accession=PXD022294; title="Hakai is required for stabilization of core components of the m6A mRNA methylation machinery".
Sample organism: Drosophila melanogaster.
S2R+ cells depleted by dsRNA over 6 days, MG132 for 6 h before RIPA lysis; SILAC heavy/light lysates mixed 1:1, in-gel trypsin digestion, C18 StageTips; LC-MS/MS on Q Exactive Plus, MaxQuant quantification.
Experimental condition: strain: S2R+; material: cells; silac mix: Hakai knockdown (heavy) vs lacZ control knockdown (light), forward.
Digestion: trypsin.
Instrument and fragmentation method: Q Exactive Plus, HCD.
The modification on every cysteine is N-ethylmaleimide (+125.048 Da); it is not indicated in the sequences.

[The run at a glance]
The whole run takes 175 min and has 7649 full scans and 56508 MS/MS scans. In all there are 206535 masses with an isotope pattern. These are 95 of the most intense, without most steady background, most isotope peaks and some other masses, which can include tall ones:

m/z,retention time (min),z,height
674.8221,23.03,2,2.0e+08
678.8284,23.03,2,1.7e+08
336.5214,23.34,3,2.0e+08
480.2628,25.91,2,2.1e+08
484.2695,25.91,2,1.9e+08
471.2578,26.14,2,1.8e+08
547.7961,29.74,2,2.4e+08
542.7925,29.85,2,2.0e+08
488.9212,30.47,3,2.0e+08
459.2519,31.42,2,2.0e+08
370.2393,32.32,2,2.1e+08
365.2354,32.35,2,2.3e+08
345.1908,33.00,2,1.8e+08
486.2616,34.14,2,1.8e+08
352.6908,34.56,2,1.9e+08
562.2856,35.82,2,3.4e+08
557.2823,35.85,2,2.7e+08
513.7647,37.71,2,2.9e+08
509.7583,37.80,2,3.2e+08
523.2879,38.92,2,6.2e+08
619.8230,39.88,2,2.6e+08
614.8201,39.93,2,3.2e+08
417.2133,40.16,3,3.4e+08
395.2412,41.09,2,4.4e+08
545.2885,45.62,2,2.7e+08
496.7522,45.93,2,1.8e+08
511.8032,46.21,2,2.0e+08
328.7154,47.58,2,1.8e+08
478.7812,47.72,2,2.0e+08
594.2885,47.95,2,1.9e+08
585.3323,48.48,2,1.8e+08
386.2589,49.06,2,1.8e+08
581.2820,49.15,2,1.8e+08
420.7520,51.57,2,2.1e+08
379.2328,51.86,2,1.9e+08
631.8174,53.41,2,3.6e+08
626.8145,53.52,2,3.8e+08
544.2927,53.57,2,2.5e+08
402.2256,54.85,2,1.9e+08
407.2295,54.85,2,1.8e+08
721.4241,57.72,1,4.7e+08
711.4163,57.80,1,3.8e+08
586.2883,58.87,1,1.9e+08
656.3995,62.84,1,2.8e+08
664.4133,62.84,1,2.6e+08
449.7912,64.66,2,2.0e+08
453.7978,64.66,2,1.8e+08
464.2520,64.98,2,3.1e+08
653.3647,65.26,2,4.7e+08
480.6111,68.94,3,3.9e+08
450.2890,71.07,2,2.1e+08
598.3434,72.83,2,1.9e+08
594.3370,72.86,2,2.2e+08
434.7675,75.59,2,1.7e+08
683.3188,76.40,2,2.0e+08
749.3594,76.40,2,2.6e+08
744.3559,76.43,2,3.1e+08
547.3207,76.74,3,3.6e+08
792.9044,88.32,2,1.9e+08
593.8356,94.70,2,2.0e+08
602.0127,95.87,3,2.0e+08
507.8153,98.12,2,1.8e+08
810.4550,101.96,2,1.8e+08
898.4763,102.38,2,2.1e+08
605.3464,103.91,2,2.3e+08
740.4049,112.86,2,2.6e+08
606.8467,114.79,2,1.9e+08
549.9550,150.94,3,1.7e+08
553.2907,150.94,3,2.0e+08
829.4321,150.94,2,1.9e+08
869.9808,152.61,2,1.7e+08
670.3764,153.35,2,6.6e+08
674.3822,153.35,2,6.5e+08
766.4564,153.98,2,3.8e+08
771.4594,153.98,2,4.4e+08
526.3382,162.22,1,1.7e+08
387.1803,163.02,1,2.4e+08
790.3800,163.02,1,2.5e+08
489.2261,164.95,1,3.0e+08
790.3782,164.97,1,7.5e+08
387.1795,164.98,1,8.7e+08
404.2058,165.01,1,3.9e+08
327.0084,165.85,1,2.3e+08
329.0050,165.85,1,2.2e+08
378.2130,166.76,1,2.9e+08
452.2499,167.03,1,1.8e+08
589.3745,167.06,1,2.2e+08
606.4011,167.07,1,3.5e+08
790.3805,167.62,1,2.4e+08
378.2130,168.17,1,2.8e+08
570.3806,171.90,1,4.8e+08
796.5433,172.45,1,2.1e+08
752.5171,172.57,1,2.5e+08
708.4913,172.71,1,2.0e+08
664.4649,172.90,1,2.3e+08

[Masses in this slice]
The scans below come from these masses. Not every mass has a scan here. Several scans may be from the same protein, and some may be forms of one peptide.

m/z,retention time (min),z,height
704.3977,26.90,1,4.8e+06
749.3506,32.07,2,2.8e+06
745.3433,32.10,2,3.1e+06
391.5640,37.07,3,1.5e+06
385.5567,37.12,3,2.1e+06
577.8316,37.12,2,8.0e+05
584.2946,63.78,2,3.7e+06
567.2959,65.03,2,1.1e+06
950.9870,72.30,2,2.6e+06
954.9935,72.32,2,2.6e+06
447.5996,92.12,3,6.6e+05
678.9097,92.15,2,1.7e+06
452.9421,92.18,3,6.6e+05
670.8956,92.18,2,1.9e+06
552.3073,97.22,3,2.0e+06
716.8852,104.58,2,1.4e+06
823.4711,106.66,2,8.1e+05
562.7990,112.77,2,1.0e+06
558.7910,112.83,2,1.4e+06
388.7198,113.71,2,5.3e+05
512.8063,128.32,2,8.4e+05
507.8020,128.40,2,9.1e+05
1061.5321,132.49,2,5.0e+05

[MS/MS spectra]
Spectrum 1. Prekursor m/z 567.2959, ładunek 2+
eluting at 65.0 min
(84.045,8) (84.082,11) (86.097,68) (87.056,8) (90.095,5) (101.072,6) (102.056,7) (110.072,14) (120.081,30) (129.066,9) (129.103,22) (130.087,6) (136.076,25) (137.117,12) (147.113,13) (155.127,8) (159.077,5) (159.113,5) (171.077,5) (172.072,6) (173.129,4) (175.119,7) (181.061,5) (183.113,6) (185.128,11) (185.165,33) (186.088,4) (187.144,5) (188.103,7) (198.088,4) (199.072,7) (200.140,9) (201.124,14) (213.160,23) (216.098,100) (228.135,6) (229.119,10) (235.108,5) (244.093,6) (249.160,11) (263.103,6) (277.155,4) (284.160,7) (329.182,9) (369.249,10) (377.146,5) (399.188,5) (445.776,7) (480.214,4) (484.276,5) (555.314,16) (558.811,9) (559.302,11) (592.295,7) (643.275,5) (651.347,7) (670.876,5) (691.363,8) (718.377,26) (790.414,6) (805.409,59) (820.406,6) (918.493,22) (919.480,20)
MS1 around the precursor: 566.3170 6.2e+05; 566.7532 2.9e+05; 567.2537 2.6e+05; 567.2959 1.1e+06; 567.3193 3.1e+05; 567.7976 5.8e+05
Candidate peptides:
#1 TNISYADIAR[Label:13C(6)15N(4)] (confidence 0.99)
Interpreted peaks: {"y1 +R[Label:13C(6)15N(4)]": 185.128, "y3 +IA": 369.249, "y4 +D": 484.276, "y5 +A": 555.314, "y6 +Y": 718.377, "y7 +S": 805.409, "y8 +I": 918.493, "b2 +TN": 216.098, "b3 +I": 329.182, "b2-H2O": 198.088, "b2-NH3": 199.072, "b4-NH3": 399.188, "a2": 188.103, "int(IS-CO)": 173.129, "int(IS-H2O)": 183.113, "int(NI-CO)": 200.140, "int(IS)": 201.124, "int(NI)": 228.135, "int(DI)": 229.119, "int(YA)": 235.108, "immonium L/I": 86.097, "immonium N": 87.056, "immonium Y": 136.076}

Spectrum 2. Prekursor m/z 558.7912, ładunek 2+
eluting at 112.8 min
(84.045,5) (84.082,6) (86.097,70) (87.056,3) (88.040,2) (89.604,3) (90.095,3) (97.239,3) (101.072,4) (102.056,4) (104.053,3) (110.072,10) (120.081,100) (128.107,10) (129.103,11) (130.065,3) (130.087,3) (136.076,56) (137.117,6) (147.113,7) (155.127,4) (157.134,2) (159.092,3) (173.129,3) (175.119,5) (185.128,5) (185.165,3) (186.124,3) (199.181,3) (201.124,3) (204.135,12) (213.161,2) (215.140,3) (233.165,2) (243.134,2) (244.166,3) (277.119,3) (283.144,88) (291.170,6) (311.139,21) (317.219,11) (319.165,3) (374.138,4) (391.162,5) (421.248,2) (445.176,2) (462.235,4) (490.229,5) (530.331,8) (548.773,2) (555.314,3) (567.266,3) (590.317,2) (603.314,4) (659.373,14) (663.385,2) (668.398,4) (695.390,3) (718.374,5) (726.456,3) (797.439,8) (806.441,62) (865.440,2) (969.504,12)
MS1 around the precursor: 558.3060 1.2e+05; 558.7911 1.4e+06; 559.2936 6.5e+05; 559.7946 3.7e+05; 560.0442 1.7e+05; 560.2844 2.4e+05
Candidate peptides:
#1 FYFENVLGK (confidence 0.99)
Interpreted peaks: {"y1 +K": 147.113, "y2 +G": 204.135, "y3 +L": 317.219, "y5 +NV": 530.331, "y6 +E": 659.373, "y7 +F": 806.441, "y8 +Y": 969.504, "b2 +FY": 311.139, "y1-H2O": 129.103, "y1-NH3": 130.087, "y2-H2O": 186.124, "a2": 283.144, "int(VL-CO)": 185.165, "int(VL)": 213.161, "int(FE)": 277.119, "int(FEN)": 391.162, "int(FENV)": 490.229, "immonium E-H2O": 84.045, "immonium K-NH3": 84.082, "immonium L/I": 86.097, "immonium N": 87.056, "immonium E": 102.056, "immonium F": 120.081, "immonium Y": 136.076}

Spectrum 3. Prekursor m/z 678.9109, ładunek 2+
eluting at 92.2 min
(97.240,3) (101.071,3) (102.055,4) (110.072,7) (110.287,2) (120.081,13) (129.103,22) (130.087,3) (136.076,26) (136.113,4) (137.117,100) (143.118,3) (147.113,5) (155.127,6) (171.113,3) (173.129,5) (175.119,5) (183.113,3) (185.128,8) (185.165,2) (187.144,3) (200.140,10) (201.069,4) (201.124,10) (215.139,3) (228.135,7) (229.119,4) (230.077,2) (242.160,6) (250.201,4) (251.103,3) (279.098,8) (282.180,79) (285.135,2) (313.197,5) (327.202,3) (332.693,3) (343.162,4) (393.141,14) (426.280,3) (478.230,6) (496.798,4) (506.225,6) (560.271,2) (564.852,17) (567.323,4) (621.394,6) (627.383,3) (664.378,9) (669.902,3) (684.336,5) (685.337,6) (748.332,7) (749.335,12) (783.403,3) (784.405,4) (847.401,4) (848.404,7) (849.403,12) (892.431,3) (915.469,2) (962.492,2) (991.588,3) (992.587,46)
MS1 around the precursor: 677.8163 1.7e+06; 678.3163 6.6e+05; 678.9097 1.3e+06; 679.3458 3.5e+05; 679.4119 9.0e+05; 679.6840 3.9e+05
Candidate peptides:
#1 DLK[Label:13C(6)15N(2)]PENLLLASK[Label:13C(6)15N(2)] (confidence 0.99)
Interpreted peaks: {"y1 +K[Label:13C(6)15N(2)]": 155.127, "y2 +S": 242.160, "y3 +A": 313.197, "y4 +L": 426.280, "y9": 992.587, "y9++": 496.798, "y10++ +K[Label:13C(6)15N(2)]": 564.852, "y11++ +L": 621.394, "b2 +DL": 229.119, "y1-H2O": 137.117, "a2": 201.124, "prec-H2O++": 669.902, "immonium E": 102.055}

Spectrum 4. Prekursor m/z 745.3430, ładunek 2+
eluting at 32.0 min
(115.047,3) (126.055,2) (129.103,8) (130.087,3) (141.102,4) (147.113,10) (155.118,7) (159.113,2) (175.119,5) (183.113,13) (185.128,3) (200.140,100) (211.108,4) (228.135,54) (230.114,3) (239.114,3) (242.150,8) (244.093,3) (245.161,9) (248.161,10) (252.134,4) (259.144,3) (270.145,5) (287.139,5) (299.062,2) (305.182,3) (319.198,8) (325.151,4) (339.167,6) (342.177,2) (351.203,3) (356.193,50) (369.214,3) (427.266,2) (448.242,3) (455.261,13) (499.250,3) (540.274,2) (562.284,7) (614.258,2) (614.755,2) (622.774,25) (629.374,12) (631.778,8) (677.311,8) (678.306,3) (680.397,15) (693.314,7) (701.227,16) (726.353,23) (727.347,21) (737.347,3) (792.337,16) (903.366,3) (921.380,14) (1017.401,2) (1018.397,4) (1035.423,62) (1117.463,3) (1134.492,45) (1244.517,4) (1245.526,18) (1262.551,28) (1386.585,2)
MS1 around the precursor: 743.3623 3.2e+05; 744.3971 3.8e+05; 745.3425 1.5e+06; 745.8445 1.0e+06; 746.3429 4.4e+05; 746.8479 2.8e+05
Candidate peptides:
#1 NIQVNEDDNEATK (confidence 0.99)
Interpreted peaks: {"y1 +K": 147.113, "y2 +T": 248.161, "y3 +A": 319.198, "y4 +E": 448.242, "y5 +N": 562.284, "y6 +D": 677.311, "y7 +D": 792.337, "y8 +E": 921.380, "y9 +N": 1035.423, "y10 +V": 1134.492, "y11 +Q": 1262.551, "y11++": 631.778, "b2 +NI": 228.135, "b3 +Q": 356.193, "b4 +V": 455.261, "y1-H2O": 129.103, "y1-NH3": 130.087, "y8-H2O": 903.366, "y9-NH3": 1018.397, "y10-NH3": 1117.463, "y11-NH3": 1245.526, "y11-H2O++": 622.774, "b2-NH3": 211.108, "b3-NH3": 339.167, "a2": 200.140, "a4": 427.266, "int(IQ)": 242.150, "int(NE)": 244.093, "int(QVN)": 342.177}

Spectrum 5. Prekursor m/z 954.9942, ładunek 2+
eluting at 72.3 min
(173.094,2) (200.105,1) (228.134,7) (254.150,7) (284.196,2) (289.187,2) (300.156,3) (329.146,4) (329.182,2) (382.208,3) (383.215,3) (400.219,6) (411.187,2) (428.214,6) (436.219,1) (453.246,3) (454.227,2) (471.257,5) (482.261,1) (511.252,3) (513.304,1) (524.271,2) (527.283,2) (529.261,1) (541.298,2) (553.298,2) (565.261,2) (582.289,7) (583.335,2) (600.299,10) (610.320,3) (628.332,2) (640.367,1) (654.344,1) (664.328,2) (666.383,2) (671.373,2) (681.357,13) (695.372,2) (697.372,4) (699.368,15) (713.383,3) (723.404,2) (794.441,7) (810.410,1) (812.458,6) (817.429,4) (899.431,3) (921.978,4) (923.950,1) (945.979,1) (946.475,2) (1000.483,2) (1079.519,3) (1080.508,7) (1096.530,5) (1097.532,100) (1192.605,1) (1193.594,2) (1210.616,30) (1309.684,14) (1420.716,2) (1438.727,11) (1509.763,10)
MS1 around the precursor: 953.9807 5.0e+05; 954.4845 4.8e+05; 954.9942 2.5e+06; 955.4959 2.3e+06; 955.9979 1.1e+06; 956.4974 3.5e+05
Candidate peptides:
#1 ATVQAEVIPTSDNSLNNK[Label:13C(6)15N(2)] (confidence 0.99)
Interpreted peaks: {"y3 +NNK[Label:13C(6)15N(2)]": 383.215, "y5 +SL": 583.335, "y6 +N": 697.372, "y8 +SD": 899.431, "y9 +T": 1000.483, "y10 +P": 1097.532, "y11 +I": 1210.616, "y12 +V": 1309.684, "y13 +E": 1438.727, "y14 +A": 1509.763, "b2 +AT": 173.094, "b4 +VQ": 400.219, "b5 +A": 471.257, "b6 +E": 600.299, "b7 +V": 699.368, "b8 +I": 812.458, "y10-H2O": 1079.519, "y10-NH3": 1080.508, "y11-H2O": 1192.605, "y11-NH3": 1193.594, "y13-H2O": 1420.716, "y15-H2O++": 810.410, "b3-H2O": 254.150, "b4-H2O": 382.208, "b5-H2O": 453.246, "b5-NH3": 454.227, "b6-H2O": 582.289, "b7-H2O": 681.357, "b8-H2O": 794.441, "a7": 671.373, "prec-H2O++": 945.979, "prec-NH3++": 946.475, "int(QA)": 200.105, "int(VQ)": 228.134, "int(AEV)": 300.156, "int(QAE)": 329.146, "int(TVQ)": 329.182, "int(VQAE)": 428.214}

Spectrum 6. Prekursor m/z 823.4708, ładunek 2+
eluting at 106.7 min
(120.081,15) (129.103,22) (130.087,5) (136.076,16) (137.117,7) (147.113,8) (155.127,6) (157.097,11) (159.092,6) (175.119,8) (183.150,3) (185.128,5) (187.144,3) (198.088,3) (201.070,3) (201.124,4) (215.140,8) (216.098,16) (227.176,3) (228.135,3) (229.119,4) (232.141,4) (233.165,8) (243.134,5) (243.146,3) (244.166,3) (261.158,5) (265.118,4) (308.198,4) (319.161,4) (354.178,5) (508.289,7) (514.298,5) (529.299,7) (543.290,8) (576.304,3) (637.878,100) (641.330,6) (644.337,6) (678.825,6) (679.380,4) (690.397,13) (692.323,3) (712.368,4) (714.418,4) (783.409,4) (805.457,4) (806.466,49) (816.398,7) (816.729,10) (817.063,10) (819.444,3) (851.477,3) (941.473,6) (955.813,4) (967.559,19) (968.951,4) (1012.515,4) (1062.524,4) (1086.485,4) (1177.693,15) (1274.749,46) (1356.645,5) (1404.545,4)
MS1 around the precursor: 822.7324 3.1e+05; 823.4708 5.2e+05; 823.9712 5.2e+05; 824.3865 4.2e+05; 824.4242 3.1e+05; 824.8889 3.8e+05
Candidate peptides:
#1 GVSQPPLPILTPSPSR (confidence 0.90)
Interpreted peaks: {"y1 +R": 175.119, "y5": 543.290, "y6 +T": 644.337, "y9 +PIL": 967.559, "y11 +PL": 1177.693, "y12 +P": 1274.749, "y12++": 637.878, "b2 +GV": 157.097, "b7": 679.380, "b4-H2O": 354.178, "a2": 129.103, "int(LT-CO)": 187.144, "int(SQ-H2O)": 198.088, "int(LT)": 215.140, "int(SQ)": 216.098, "int(IL)": 227.176, "int(PPL)": 308.198}

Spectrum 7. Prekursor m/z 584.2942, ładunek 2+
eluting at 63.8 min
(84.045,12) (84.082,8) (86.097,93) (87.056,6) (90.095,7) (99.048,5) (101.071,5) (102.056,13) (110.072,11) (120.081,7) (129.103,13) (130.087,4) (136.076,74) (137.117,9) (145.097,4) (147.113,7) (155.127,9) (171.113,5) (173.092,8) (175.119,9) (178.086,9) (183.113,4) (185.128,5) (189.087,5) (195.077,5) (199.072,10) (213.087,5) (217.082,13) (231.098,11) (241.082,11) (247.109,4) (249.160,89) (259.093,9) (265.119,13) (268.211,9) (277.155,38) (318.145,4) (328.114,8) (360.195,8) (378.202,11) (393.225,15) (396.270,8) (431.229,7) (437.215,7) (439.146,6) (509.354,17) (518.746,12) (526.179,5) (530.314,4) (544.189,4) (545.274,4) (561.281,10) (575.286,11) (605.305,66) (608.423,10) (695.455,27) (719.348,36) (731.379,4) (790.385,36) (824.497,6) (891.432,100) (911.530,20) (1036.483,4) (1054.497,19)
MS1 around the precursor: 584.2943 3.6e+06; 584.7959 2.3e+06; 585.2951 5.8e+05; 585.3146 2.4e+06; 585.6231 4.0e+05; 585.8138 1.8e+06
Candidate peptides:
#1 IYTANPDAFR (confidence 0.99)
Interpreted peaks: {"y1 +R": 175.119, "y3 +AF": 393.225, "y5 +PD": 605.305, "y6 +N": 719.348, "y7 +A": 790.385, "y8 +T": 891.432, "y9 +Y": 1054.497, "b2 +IY": 277.155, "b3 +T": 378.202, "y8-H2O++": 437.215, "y9-H2O": 1036.483, "y9-H2O++": 518.746, "b3-H2O": 360.195, "b4-H2O": 431.229, "b5-H2O": 545.274, "a2": 249.160, "prec-H2O++": 575.286, "int(TA-CO)": 145.097, "int(TA)": 173.092, "int(PD)": 213.087, "int(YT-H2O)": 247.109, "int(YT)": 265.119, "immonium L/I": 86.097, "immonium N": 87.056, "immonium F": 120.081, "immonium Y": 136.076}

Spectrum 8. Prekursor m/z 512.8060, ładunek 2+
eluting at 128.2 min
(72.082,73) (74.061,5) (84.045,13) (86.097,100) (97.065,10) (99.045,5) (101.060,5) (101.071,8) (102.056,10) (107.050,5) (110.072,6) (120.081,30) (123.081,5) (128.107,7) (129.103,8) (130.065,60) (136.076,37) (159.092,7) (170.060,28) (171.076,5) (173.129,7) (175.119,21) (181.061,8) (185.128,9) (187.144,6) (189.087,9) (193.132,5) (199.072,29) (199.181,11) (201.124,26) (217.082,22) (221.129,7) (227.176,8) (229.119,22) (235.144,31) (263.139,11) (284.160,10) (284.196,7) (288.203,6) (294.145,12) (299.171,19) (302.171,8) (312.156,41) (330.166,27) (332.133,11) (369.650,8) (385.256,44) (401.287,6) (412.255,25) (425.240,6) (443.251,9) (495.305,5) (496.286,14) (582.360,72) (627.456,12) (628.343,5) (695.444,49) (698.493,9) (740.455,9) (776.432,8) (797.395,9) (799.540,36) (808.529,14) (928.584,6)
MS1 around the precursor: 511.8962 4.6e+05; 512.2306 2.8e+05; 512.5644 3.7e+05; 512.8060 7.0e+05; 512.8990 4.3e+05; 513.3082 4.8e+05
Candidate peptides:
#1 ISELLGGLGR[Label:13C(6)15N(4)] (confidence 0.98)
Interpreted peaks: {"y1 +R[Label:13C(6)15N(4)]": 185.128, "y4 +GLG": 412.255, "y5++ +G": 235.144, "y6 +L": 582.360, "y7 +L": 695.444, "b2 +IS": 201.124, "b3 +E": 330.166, "b4 +L": 443.251, "b3-H2O": 312.156, "b4-H2O": 425.240, "a2": 173.129, "a3": 302.171, "int(LLG)": 284.196, "immonium E-H2O": 84.045, "immonium L/I": 86.097, "immonium E": 102.056}

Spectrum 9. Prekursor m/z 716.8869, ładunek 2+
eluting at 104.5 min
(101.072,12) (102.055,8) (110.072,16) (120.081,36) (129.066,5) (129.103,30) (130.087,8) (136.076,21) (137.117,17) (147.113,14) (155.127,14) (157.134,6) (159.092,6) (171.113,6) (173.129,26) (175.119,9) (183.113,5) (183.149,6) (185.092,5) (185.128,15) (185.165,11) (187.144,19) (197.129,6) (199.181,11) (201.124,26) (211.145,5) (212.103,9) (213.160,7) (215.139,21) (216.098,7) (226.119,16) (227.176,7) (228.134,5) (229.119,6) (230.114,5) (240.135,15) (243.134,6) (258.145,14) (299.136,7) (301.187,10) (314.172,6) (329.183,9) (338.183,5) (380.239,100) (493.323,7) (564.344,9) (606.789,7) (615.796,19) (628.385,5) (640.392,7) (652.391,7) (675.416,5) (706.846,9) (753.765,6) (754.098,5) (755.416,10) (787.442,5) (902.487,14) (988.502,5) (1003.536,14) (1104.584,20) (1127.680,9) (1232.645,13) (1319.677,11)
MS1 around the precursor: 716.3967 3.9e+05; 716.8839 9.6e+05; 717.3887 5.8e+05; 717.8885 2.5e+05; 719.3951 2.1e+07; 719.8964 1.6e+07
Candidate peptides:
#1 ISGATTFDFIPQK[Label:13C(6)15N(2)] (confidence 0.99)
Interpreted peaks: {"y1 +K[Label:13C(6)15N(2)]": 155.127, "y3 +PQ": 380.239, "y4 +I": 493.323, "y5 +F": 640.392, "y6 +D": 755.416, "y7 +F": 902.487, "y8 +T": 1003.536, "y9 +T": 1104.584, "y11 +GA": 1232.645, "y12 +S": 1319.677, "b2 +IS": 201.124, "b3 +G": 258.145, "b4 +A": 329.183, "y1-H2O": 137.117, "b2-H2O": 183.113, "b3-H2O": 240.135, "a2": 173.129, "a4": 301.187, "int(GA)": 129.066, "int(IP-CO)": 183.149, "int(IP)": 211.145, "int(GAT-H2O)": 212.103, "int(SGA)": 216.098, "int(PQ)": 226.119, "int(GAT)": 230.114, "immonium Q": 101.072, "immonium F": 120.081}

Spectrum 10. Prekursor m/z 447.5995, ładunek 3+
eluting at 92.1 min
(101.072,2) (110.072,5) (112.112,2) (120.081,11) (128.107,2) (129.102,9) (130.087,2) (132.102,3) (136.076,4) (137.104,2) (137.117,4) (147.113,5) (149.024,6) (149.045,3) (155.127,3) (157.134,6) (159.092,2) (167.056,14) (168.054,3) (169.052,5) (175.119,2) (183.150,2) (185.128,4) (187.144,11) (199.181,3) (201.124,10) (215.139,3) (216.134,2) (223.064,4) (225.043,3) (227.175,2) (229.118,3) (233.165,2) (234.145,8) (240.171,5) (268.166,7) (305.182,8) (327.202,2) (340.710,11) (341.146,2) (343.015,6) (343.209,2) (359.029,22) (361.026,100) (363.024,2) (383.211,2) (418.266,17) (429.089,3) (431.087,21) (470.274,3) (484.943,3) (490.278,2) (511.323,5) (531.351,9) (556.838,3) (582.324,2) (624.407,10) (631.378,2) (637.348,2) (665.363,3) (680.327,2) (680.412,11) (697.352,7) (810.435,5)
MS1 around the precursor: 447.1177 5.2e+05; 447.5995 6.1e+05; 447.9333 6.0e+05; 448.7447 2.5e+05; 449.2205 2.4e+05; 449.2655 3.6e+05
Candidate peptides:
#1 DLKPENLLLASK (confidence 0.99)
Interpreted peaks: {"y1 +K": 147.113, "y2 +S": 234.145, "y3 +A": 305.182, "y4 +L": 418.266, "y5 +L": 531.351, "y10++": 556.838, "b2 +DL": 229.118, "b6": 697.352, "b7 +L": 810.435, "y1-H2O": 129.102, "y1-NH3": 130.087, "y2-H2O": 216.134, "b6-NH3": 680.327, "a2": 201.124}

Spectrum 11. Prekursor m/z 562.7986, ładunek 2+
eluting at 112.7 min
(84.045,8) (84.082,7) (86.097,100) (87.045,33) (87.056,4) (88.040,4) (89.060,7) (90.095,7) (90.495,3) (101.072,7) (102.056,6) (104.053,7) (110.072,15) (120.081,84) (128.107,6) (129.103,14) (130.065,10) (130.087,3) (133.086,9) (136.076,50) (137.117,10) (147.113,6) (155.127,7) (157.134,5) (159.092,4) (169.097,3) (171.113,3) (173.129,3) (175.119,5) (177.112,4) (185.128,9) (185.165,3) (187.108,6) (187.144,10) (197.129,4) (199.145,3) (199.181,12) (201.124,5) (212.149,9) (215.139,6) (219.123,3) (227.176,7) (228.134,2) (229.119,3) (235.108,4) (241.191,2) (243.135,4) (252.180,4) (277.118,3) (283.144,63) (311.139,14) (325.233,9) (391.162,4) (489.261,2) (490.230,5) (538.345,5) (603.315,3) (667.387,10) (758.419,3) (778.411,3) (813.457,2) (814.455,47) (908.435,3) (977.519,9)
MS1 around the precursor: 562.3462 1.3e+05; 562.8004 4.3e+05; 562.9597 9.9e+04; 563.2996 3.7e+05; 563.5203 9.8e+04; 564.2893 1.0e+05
Relative to scan 2, the neutral mass is about 8.01 Da heavier. Shared peaks include that scan's b2. Moved by the same mass: scan 2's y1 to 155.127, y2 to 212.149, y3 to 325.233, y5 to 538.345, y6 to 667.387.
Candidate peptides:
#1 FYFENVLGK[Label:13C(6)15N(2)] (confidence 0.99)
Interpreted peaks: {"y1 +K[Label:13C(6)15N(2)]": 155.127, "y2 +G": 212.149, "y3 +L": 325.233, "y5 +NV": 538.345, "y6 +E": 667.387, "y7 +F": 814.455, "y8 +Y": 977.519, "y8++": 489.261, "b2 +FY": 311.139, "y1-H2O": 137.117, "a2": 283.144, "int(LG)": 171.113, "int(FE)": 277.118, "int(FEN)": 391.162, "int(FENV)": 490.230, "immonium E-H2O": 84.045, "immonium L/I": 86.097, "immonium N": 87.056, "immonium E": 102.056, "immonium F": 120.081, "immonium Y": 136.076}

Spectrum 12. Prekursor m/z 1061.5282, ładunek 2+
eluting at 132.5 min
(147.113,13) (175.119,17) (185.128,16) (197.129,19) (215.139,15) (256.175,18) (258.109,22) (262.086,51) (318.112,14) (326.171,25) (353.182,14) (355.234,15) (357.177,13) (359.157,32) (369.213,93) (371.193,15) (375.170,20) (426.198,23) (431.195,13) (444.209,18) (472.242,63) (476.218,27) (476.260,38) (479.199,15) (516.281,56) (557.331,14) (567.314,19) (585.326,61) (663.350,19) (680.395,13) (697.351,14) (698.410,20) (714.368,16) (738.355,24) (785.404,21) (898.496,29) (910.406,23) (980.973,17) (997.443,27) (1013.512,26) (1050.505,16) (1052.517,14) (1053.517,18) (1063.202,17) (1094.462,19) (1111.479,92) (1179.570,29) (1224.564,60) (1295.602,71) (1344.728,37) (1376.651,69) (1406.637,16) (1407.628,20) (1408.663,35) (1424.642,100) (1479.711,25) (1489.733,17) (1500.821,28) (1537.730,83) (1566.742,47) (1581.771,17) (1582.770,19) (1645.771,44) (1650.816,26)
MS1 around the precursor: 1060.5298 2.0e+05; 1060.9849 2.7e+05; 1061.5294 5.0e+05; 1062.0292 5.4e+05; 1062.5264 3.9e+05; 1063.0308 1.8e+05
Candidate peptides:
#1 ITEQLIEAINSGDFDGYTK[Label:13C(6)15N(2)] (confidence 0.99)
Interpreted peaks: {"y2 +TK[Label:13C(6)15N(2)]": 256.175, "y4 +GY": 476.260, "y6 +FD": 738.355, "y8 +GD": 910.406, "y9 +S": 997.443, "y10 +N": 1111.479, "y11 +I": 1224.564, "y12 +A": 1295.602, "y13 +E": 1424.642, "y14 +I": 1537.730, "y15 +L": 1650.816, "b2 +IT": 215.139, "b4 +EQ": 472.242, "b5 +L": 585.326, "b6 +I": 698.410, "b8 +EA": 898.496, "y10-NH3": 1094.462, "y13-H2O": 1406.637, "y13-NH3": 1407.628, "b2-H2O": 197.129, "b3-H2O": 326.171, "b5-H2O": 567.314, "b6-H2O": 680.395, "a5": 557.331, "prec-H2O++": 1052.517, "int(AI)": 185.128, "int(EQ)": 258.109, "int(EQL-H2O)": 353.182, "int(QLI)": 355.234, "int(TEQ)": 359.157, "int(EQL)": 371.193}

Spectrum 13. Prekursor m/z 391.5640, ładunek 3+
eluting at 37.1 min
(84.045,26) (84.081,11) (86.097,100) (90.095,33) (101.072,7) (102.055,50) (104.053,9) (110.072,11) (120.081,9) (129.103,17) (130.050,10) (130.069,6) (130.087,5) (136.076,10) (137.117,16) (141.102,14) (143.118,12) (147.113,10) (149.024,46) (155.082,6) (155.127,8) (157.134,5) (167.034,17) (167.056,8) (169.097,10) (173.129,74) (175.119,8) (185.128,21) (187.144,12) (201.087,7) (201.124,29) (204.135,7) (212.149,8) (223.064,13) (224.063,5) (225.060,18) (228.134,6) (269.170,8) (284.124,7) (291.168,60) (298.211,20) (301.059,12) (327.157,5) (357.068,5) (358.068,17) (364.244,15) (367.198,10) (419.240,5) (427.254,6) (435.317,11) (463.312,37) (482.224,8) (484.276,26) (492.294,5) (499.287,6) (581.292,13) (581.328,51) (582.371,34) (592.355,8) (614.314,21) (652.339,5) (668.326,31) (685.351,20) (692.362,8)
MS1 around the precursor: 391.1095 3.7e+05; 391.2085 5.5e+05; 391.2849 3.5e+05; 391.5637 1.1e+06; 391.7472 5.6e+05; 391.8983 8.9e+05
Candidate peptides:
#1 K[Label:13C(6)15N(2)]VAGVEPGELR[Label:13C(6)15N(4)] (confidence 0.99)
Interpreted peaks: {"y1 +R[Label:13C(6)15N(4)]": 185.128, "y2 +L": 298.211, "y3 +E": 427.254, "y4 +G": 484.276, "y5 +P": 581.328, "y5++": 291.168, "b4": 364.244, "b5 +V": 463.312, "b6 +E": 592.355, "y6-H2O": 692.362, "a5": 435.317, "int(VAG)": 228.134, "int(EPG)": 284.124, "immonium E-H2O": 84.045, "immonium L/I": 86.097, "immonium E": 102.055}

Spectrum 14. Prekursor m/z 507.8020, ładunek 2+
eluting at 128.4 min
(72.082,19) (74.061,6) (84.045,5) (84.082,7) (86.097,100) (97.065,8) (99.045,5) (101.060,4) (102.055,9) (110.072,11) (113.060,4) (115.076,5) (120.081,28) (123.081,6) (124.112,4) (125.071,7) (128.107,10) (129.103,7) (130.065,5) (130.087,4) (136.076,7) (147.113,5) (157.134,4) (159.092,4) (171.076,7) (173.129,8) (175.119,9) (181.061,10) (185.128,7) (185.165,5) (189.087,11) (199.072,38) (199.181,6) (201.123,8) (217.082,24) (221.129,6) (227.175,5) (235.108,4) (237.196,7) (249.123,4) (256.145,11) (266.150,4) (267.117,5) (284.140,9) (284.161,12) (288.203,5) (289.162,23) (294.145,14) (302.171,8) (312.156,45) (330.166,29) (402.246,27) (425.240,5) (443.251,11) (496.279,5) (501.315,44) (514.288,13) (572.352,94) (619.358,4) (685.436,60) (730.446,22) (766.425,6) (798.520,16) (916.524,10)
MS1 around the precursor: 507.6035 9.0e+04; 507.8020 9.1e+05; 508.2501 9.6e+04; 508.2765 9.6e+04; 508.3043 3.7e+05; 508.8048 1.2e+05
Relative to scan 8, this peptide measures about 10.01 Da lighter. Shared peaks include scan 8's b2, b3 and b4. Moved by the same mass: that scan's y1 to 175.119, y4 to 402.246, y6 to 572.352, y7 to 685.436.
Candidate peptides:
#1 ISELLGGLGR (confidence 0.95)
Interpreted peaks: {"y1 +R": 175.119, "y4 +GLG": 402.246, "y6 +LG": 572.352, "y7 +L": 685.436, "b2 +IS": 201.123, "b3 +E": 330.166, "b4 +L": 443.251, "b3-H2O": 312.156, "b4-H2O": 425.240, "a2": 173.129, "a3": 302.171, "int(SE-CO)": 189.087, "int(SE-H2O)": 199.072, "int(LL-CO)": 199.181, "int(SE)": 217.082, "int(LL)": 227.175, "immonium E-H2O": 84.045, "immonium L/I": 86.097, "immonium E": 102.055}

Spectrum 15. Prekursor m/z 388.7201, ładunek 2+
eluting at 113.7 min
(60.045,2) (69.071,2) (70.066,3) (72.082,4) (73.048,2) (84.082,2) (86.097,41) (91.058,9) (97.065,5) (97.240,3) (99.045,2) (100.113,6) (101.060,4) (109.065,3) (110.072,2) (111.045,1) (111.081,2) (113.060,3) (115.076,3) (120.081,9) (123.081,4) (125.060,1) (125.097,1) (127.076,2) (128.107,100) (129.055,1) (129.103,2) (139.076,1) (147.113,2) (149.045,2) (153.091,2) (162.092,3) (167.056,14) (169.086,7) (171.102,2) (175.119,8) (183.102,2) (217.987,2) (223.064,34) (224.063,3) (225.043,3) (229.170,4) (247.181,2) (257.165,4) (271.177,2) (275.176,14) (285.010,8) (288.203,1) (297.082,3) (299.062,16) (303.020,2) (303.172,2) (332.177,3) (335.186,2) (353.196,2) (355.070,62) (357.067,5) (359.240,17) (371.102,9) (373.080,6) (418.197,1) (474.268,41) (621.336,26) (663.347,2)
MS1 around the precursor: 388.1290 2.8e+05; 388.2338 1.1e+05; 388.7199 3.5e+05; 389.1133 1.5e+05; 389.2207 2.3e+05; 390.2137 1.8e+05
Candidate peptides:
#1 KSSDAIR (confidence 0.25)
Interpreted peaks: {"y1 +R": 175.119, "y2 +I": 288.203, "y3 +A": 359.240, "y4 +D": 474.268, "b4": 418.197, "y2-NH3": 271.177, "immonium S": 60.045, "immonium K-NH3": 84.082, "immonium L/I": 86.097}

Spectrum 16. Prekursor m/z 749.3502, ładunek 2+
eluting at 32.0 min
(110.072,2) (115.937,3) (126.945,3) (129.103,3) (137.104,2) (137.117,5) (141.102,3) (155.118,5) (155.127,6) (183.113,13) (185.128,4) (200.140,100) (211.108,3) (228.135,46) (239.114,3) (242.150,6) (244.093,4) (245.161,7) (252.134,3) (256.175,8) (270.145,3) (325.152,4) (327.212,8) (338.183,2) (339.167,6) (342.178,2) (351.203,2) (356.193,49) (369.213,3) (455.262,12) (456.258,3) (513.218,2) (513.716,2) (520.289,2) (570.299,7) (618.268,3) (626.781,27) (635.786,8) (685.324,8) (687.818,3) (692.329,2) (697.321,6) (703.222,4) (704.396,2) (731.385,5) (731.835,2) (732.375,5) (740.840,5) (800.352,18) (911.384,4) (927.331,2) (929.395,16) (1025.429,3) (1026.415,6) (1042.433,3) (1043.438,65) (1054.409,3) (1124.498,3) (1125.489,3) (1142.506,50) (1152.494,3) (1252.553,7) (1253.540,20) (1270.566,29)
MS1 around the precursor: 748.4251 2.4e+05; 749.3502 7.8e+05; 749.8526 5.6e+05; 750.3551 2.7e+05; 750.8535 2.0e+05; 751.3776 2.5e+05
Against scan 4, the neutral mass is about 8.01 Da heavier. Shared peaks include scan 4's b2, b3 and b4. Shifted by that mass: scan 4's y1 to 155.127, y2 to 256.175, y3 to 327.212, y4 to 456.258, y5 to 570.299.
Candidate peptides:
#1 NIQVNEDDNEATK[Label:13C(6)15N(2)] (confidence 0.99)
Interpreted peaks: {"y1 +K[Label:13C(6)15N(2)]": 155.127, "y2 +T": 256.175, "y3 +A": 327.212, "y4 +E": 456.258, "y5 +N": 570.299, "y6 +D": 685.324, "y7 +D": 800.352, "y8 +E": 929.395, "y9 +N": 1043.438, "y10 +V": 1142.506, "y11 +Q": 1270.566, "y11++": 635.786, "y12++ +I": 692.329, "b2 +NI": 228.135, "b3 +Q": 356.193, "b4 +V": 455.262, "y1-H2O": 137.117, "y9-NH3": 1026.415, "y9-H2O++": 513.218, "y10-H2O": 1124.498, "y10-NH3": 1125.489, "y11-H2O": 1252.553, "y11-NH3": 1253.540, "y11-H2O++": 626.781, "b2-NH3": 211.108, "b3-H2O": 338.183, "b3-NH3": 339.167, "b8-NH3": 911.384, "a2": 200.140, "prec-NH3++": 740.840, "int(IQ)": 242.150, "int(NE)": 244.093, "int(QVN)": 342.178, "y9-H2O++ iso1": 513.716}

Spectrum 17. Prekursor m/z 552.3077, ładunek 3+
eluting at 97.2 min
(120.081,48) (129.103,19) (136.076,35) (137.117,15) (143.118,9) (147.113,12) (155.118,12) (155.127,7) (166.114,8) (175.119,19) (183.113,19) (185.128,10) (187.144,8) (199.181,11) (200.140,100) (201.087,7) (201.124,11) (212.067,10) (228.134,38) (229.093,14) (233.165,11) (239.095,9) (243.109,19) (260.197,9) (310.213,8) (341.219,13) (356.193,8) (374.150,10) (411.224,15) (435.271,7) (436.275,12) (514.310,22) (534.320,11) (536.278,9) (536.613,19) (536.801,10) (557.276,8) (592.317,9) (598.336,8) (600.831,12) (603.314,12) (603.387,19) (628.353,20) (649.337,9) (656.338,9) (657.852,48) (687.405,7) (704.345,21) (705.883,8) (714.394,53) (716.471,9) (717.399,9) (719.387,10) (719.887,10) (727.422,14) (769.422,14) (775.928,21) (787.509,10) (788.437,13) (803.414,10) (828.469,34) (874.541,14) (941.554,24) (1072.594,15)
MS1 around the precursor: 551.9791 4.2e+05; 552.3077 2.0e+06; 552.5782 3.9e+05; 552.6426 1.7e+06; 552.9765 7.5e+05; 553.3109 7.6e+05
Candidate peptides:
#1 NLINQMLTVNPNKR (confidence 0.99)
Interpreted peaks: {"y1 +R": 175.119, "y4 +PNK": 514.310, "y5 +N": 628.353, "y6 +V": 727.422, "y7 +T": 828.469, "y8 +L": 941.554, "y9 +M": 1072.594, "y9++": 536.801, "y10++ +Q": 600.831, "y11++ +N": 657.852, "y12++ +I": 714.394, "b2 +NL": 228.134, "b3 +I": 341.219, "y10-NH3++": 592.317, "y11-NH3++": 649.337, "y12-NH3++": 705.883, "a2": 200.140, "int(TV-H2O)": 183.113, "int(TV)": 201.124, "int(NQ)": 243.109, "int(INQ)": 356.193, "int(NQM)": 374.150}

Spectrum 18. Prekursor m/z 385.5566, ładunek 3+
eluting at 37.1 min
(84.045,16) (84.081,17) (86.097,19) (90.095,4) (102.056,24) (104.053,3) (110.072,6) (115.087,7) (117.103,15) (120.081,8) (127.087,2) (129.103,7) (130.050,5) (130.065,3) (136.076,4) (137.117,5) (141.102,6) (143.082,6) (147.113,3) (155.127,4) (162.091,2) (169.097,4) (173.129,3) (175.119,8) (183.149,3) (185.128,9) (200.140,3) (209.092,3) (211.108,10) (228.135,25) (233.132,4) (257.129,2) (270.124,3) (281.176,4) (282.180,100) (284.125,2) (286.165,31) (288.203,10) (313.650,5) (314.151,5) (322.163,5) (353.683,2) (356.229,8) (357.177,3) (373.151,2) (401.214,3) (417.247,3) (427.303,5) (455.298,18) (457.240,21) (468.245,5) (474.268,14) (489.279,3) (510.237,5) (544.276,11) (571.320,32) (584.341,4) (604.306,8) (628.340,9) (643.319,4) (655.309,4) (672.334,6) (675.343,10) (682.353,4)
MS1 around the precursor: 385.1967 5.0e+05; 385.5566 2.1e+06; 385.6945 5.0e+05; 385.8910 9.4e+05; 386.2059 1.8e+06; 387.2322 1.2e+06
Candidate peptides:
#1 KVAGVEPGELR (confidence 0.99)
Interpreted peaks: {"y1 +R": 175.119, "y2 +L": 288.203, "y3 +E": 417.247, "y4 +G": 474.268, "y5 +P": 571.320, "y5++": 286.165, "b4": 356.229, "b5 +V": 455.298, "b6 +E": 584.341, "y4-NH3": 457.240, "y6-H2O": 682.353, "b3-NH3": 282.180, "b3-H2O++": 141.102, "a5": 427.303, "int(VAG)": 228.135, "int(EPG)": 284.125, "int(AGVE)": 357.177, "immonium E-H2O": 84.045, "immonium K-NH3": 84.081, "immonium L/I": 86.097, "immonium E": 102.056}

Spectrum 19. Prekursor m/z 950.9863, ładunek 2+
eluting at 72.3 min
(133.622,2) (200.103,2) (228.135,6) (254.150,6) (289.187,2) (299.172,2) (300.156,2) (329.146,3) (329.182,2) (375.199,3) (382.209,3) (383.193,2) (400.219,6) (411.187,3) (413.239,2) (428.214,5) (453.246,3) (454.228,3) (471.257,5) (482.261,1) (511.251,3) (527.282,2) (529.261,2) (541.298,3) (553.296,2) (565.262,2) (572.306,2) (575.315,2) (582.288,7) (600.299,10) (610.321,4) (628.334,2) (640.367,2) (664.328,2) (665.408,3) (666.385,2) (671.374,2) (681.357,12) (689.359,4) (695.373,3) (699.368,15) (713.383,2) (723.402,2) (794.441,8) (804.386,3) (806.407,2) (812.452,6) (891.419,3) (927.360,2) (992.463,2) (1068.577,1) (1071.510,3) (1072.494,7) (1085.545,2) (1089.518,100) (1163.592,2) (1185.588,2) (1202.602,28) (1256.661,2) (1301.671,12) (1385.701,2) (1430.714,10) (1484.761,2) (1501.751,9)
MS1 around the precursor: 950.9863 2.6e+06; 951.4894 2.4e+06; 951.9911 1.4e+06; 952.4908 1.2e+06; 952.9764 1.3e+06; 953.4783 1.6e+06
Against scan 5, this peptide measures about 8.02 Da lighter. Recurring here: scan 5's b4, b5, b6, b7 and b8. Moved by the same mass: that scan's y3 to 375.199, y5 to 575.315, y6 to 689.359, y8 to 891.419, y9 to 992.463.
Candidate peptides:
#1 ATVQAEVIPTSDNSLNNK (confidence 0.99)
Interpreted peaks: {"y3 +NNK": 375.199, "y5 +SL": 575.315, "y6 +N": 689.359, "y7 +D": 804.386, "y8 +S": 891.419, "y9 +T": 992.463, "y10 +P": 1089.518, "y11 +I": 1202.602, "y12 +V": 1301.671, "y13 +E": 1430.714, "y14 +A": 1501.751, "b4": 400.219, "b5 +A": 471.257, "b6 +E": 600.299, "b7 +V": 699.368, "b8 +I": 812.452, "y10-H2O": 1071.510, "y10-NH3": 1072.494, "y15-H2O++": 806.407, "b3-H2O": 254.150, "b4-H2O": 382.209, "b4-NH3": 383.193, "b5-H2O": 453.246, "b5-NH3": 454.228, "b6-H2O": 582.288, "b7-H2O": 681.357, "b8-H2O": 794.441, "a6": 572.306, "a7": 671.374, "int(QA)": 200.103, "int(VQ)": 228.135, "int(VQA)": 299.172, "int(AEV)": 300.156, "int(QAE)": 329.146, "int(TVQ)": 329.182, "int(AEVI)": 413.239, "int(VQAE)": 428.214}

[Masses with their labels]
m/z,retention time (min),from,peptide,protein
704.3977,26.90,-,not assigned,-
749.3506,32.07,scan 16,NIQVNEDDNEATK[Label:13C(6)15N(2)],gag
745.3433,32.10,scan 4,NIQVNEDDNEATK,gag
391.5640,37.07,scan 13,K[Label:13C(6)15N(2)]VAGVEPGELR[Label:13C(6)15N(4)],gag
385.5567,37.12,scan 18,KVAGVEPGELR,gag
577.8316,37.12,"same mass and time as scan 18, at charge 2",KVAGVEPGELR,gag
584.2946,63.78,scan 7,IYTANPDAFR,gag
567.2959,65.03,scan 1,TNISYADIAR[Label:13C(6)15N(4)],gag
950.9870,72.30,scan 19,ATVQAEVIPTSDNSLNNK,gag
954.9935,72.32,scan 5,ATVQAEVIPTSDNSLNNK[Label:13C(6)15N(2)],gag
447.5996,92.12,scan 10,DLKPENLLLASK,CaMKII
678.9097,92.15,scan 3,DLK[Label:13C(6)15N(2)]PENLLLASK[Label:13C(6)15N(2)],CaMKII
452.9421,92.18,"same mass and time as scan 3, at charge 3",DLK[Label:13C(6)15N(2)]PENLLLASK[Label:13C(6)15N(2)],CaMKII
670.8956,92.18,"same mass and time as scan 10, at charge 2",DLKPENLLLASK,CaMKII
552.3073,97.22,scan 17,NLINQMLTVNPNKR,CaMKII
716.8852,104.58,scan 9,ISGATTFDFIPQK[Label:13C(6)15N(2)],CaMKII
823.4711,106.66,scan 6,GVSQPPLPILTPSPSR,gag
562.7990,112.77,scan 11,FYFENVLGK[Label:13C(6)15N(2)],CaMKII
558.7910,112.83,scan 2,FYFENVLGK,CaMKII
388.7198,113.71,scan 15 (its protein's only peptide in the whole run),KSSDAIR (only a guess),"Adenosine 5'-monophosphoramidase HINT3 (Q9VQ59), if the peptide is right (rests on one peptide)"
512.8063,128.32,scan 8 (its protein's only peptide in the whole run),ISELLGGLGR[Label:13C(6)15N(4)],Pi4KIIalpha (rests on one peptide)
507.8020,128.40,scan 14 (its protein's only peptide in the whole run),ISELLGGLGR,Pi4KIIalpha (rests on one peptide)
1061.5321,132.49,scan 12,ITEQLIEAINSGDFDGYTK[Label:13C(6)15N(2)],CaMKII

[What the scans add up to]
- Scans 1, 4, 5, 6, 7, 13, 16, 18 and 19: 6 peptides of Nucleic-acid-binding protein from mobile element jockey (gag, P21330). These scans cover residues 22-32, 138-153, 258-267, 331-343, 487-496 and 506-523 of its 568 residues.
- Scans 2, 3, 9, 10, 11, 12 and 17: 5 peptides of Calcium/calmodulin-dependent protein kinase type II alpha chain (CaMKII, Q00168). These scans cover residues 136-147, 247-260, 396-414, 440-448 and 518-530 of its 530 residues.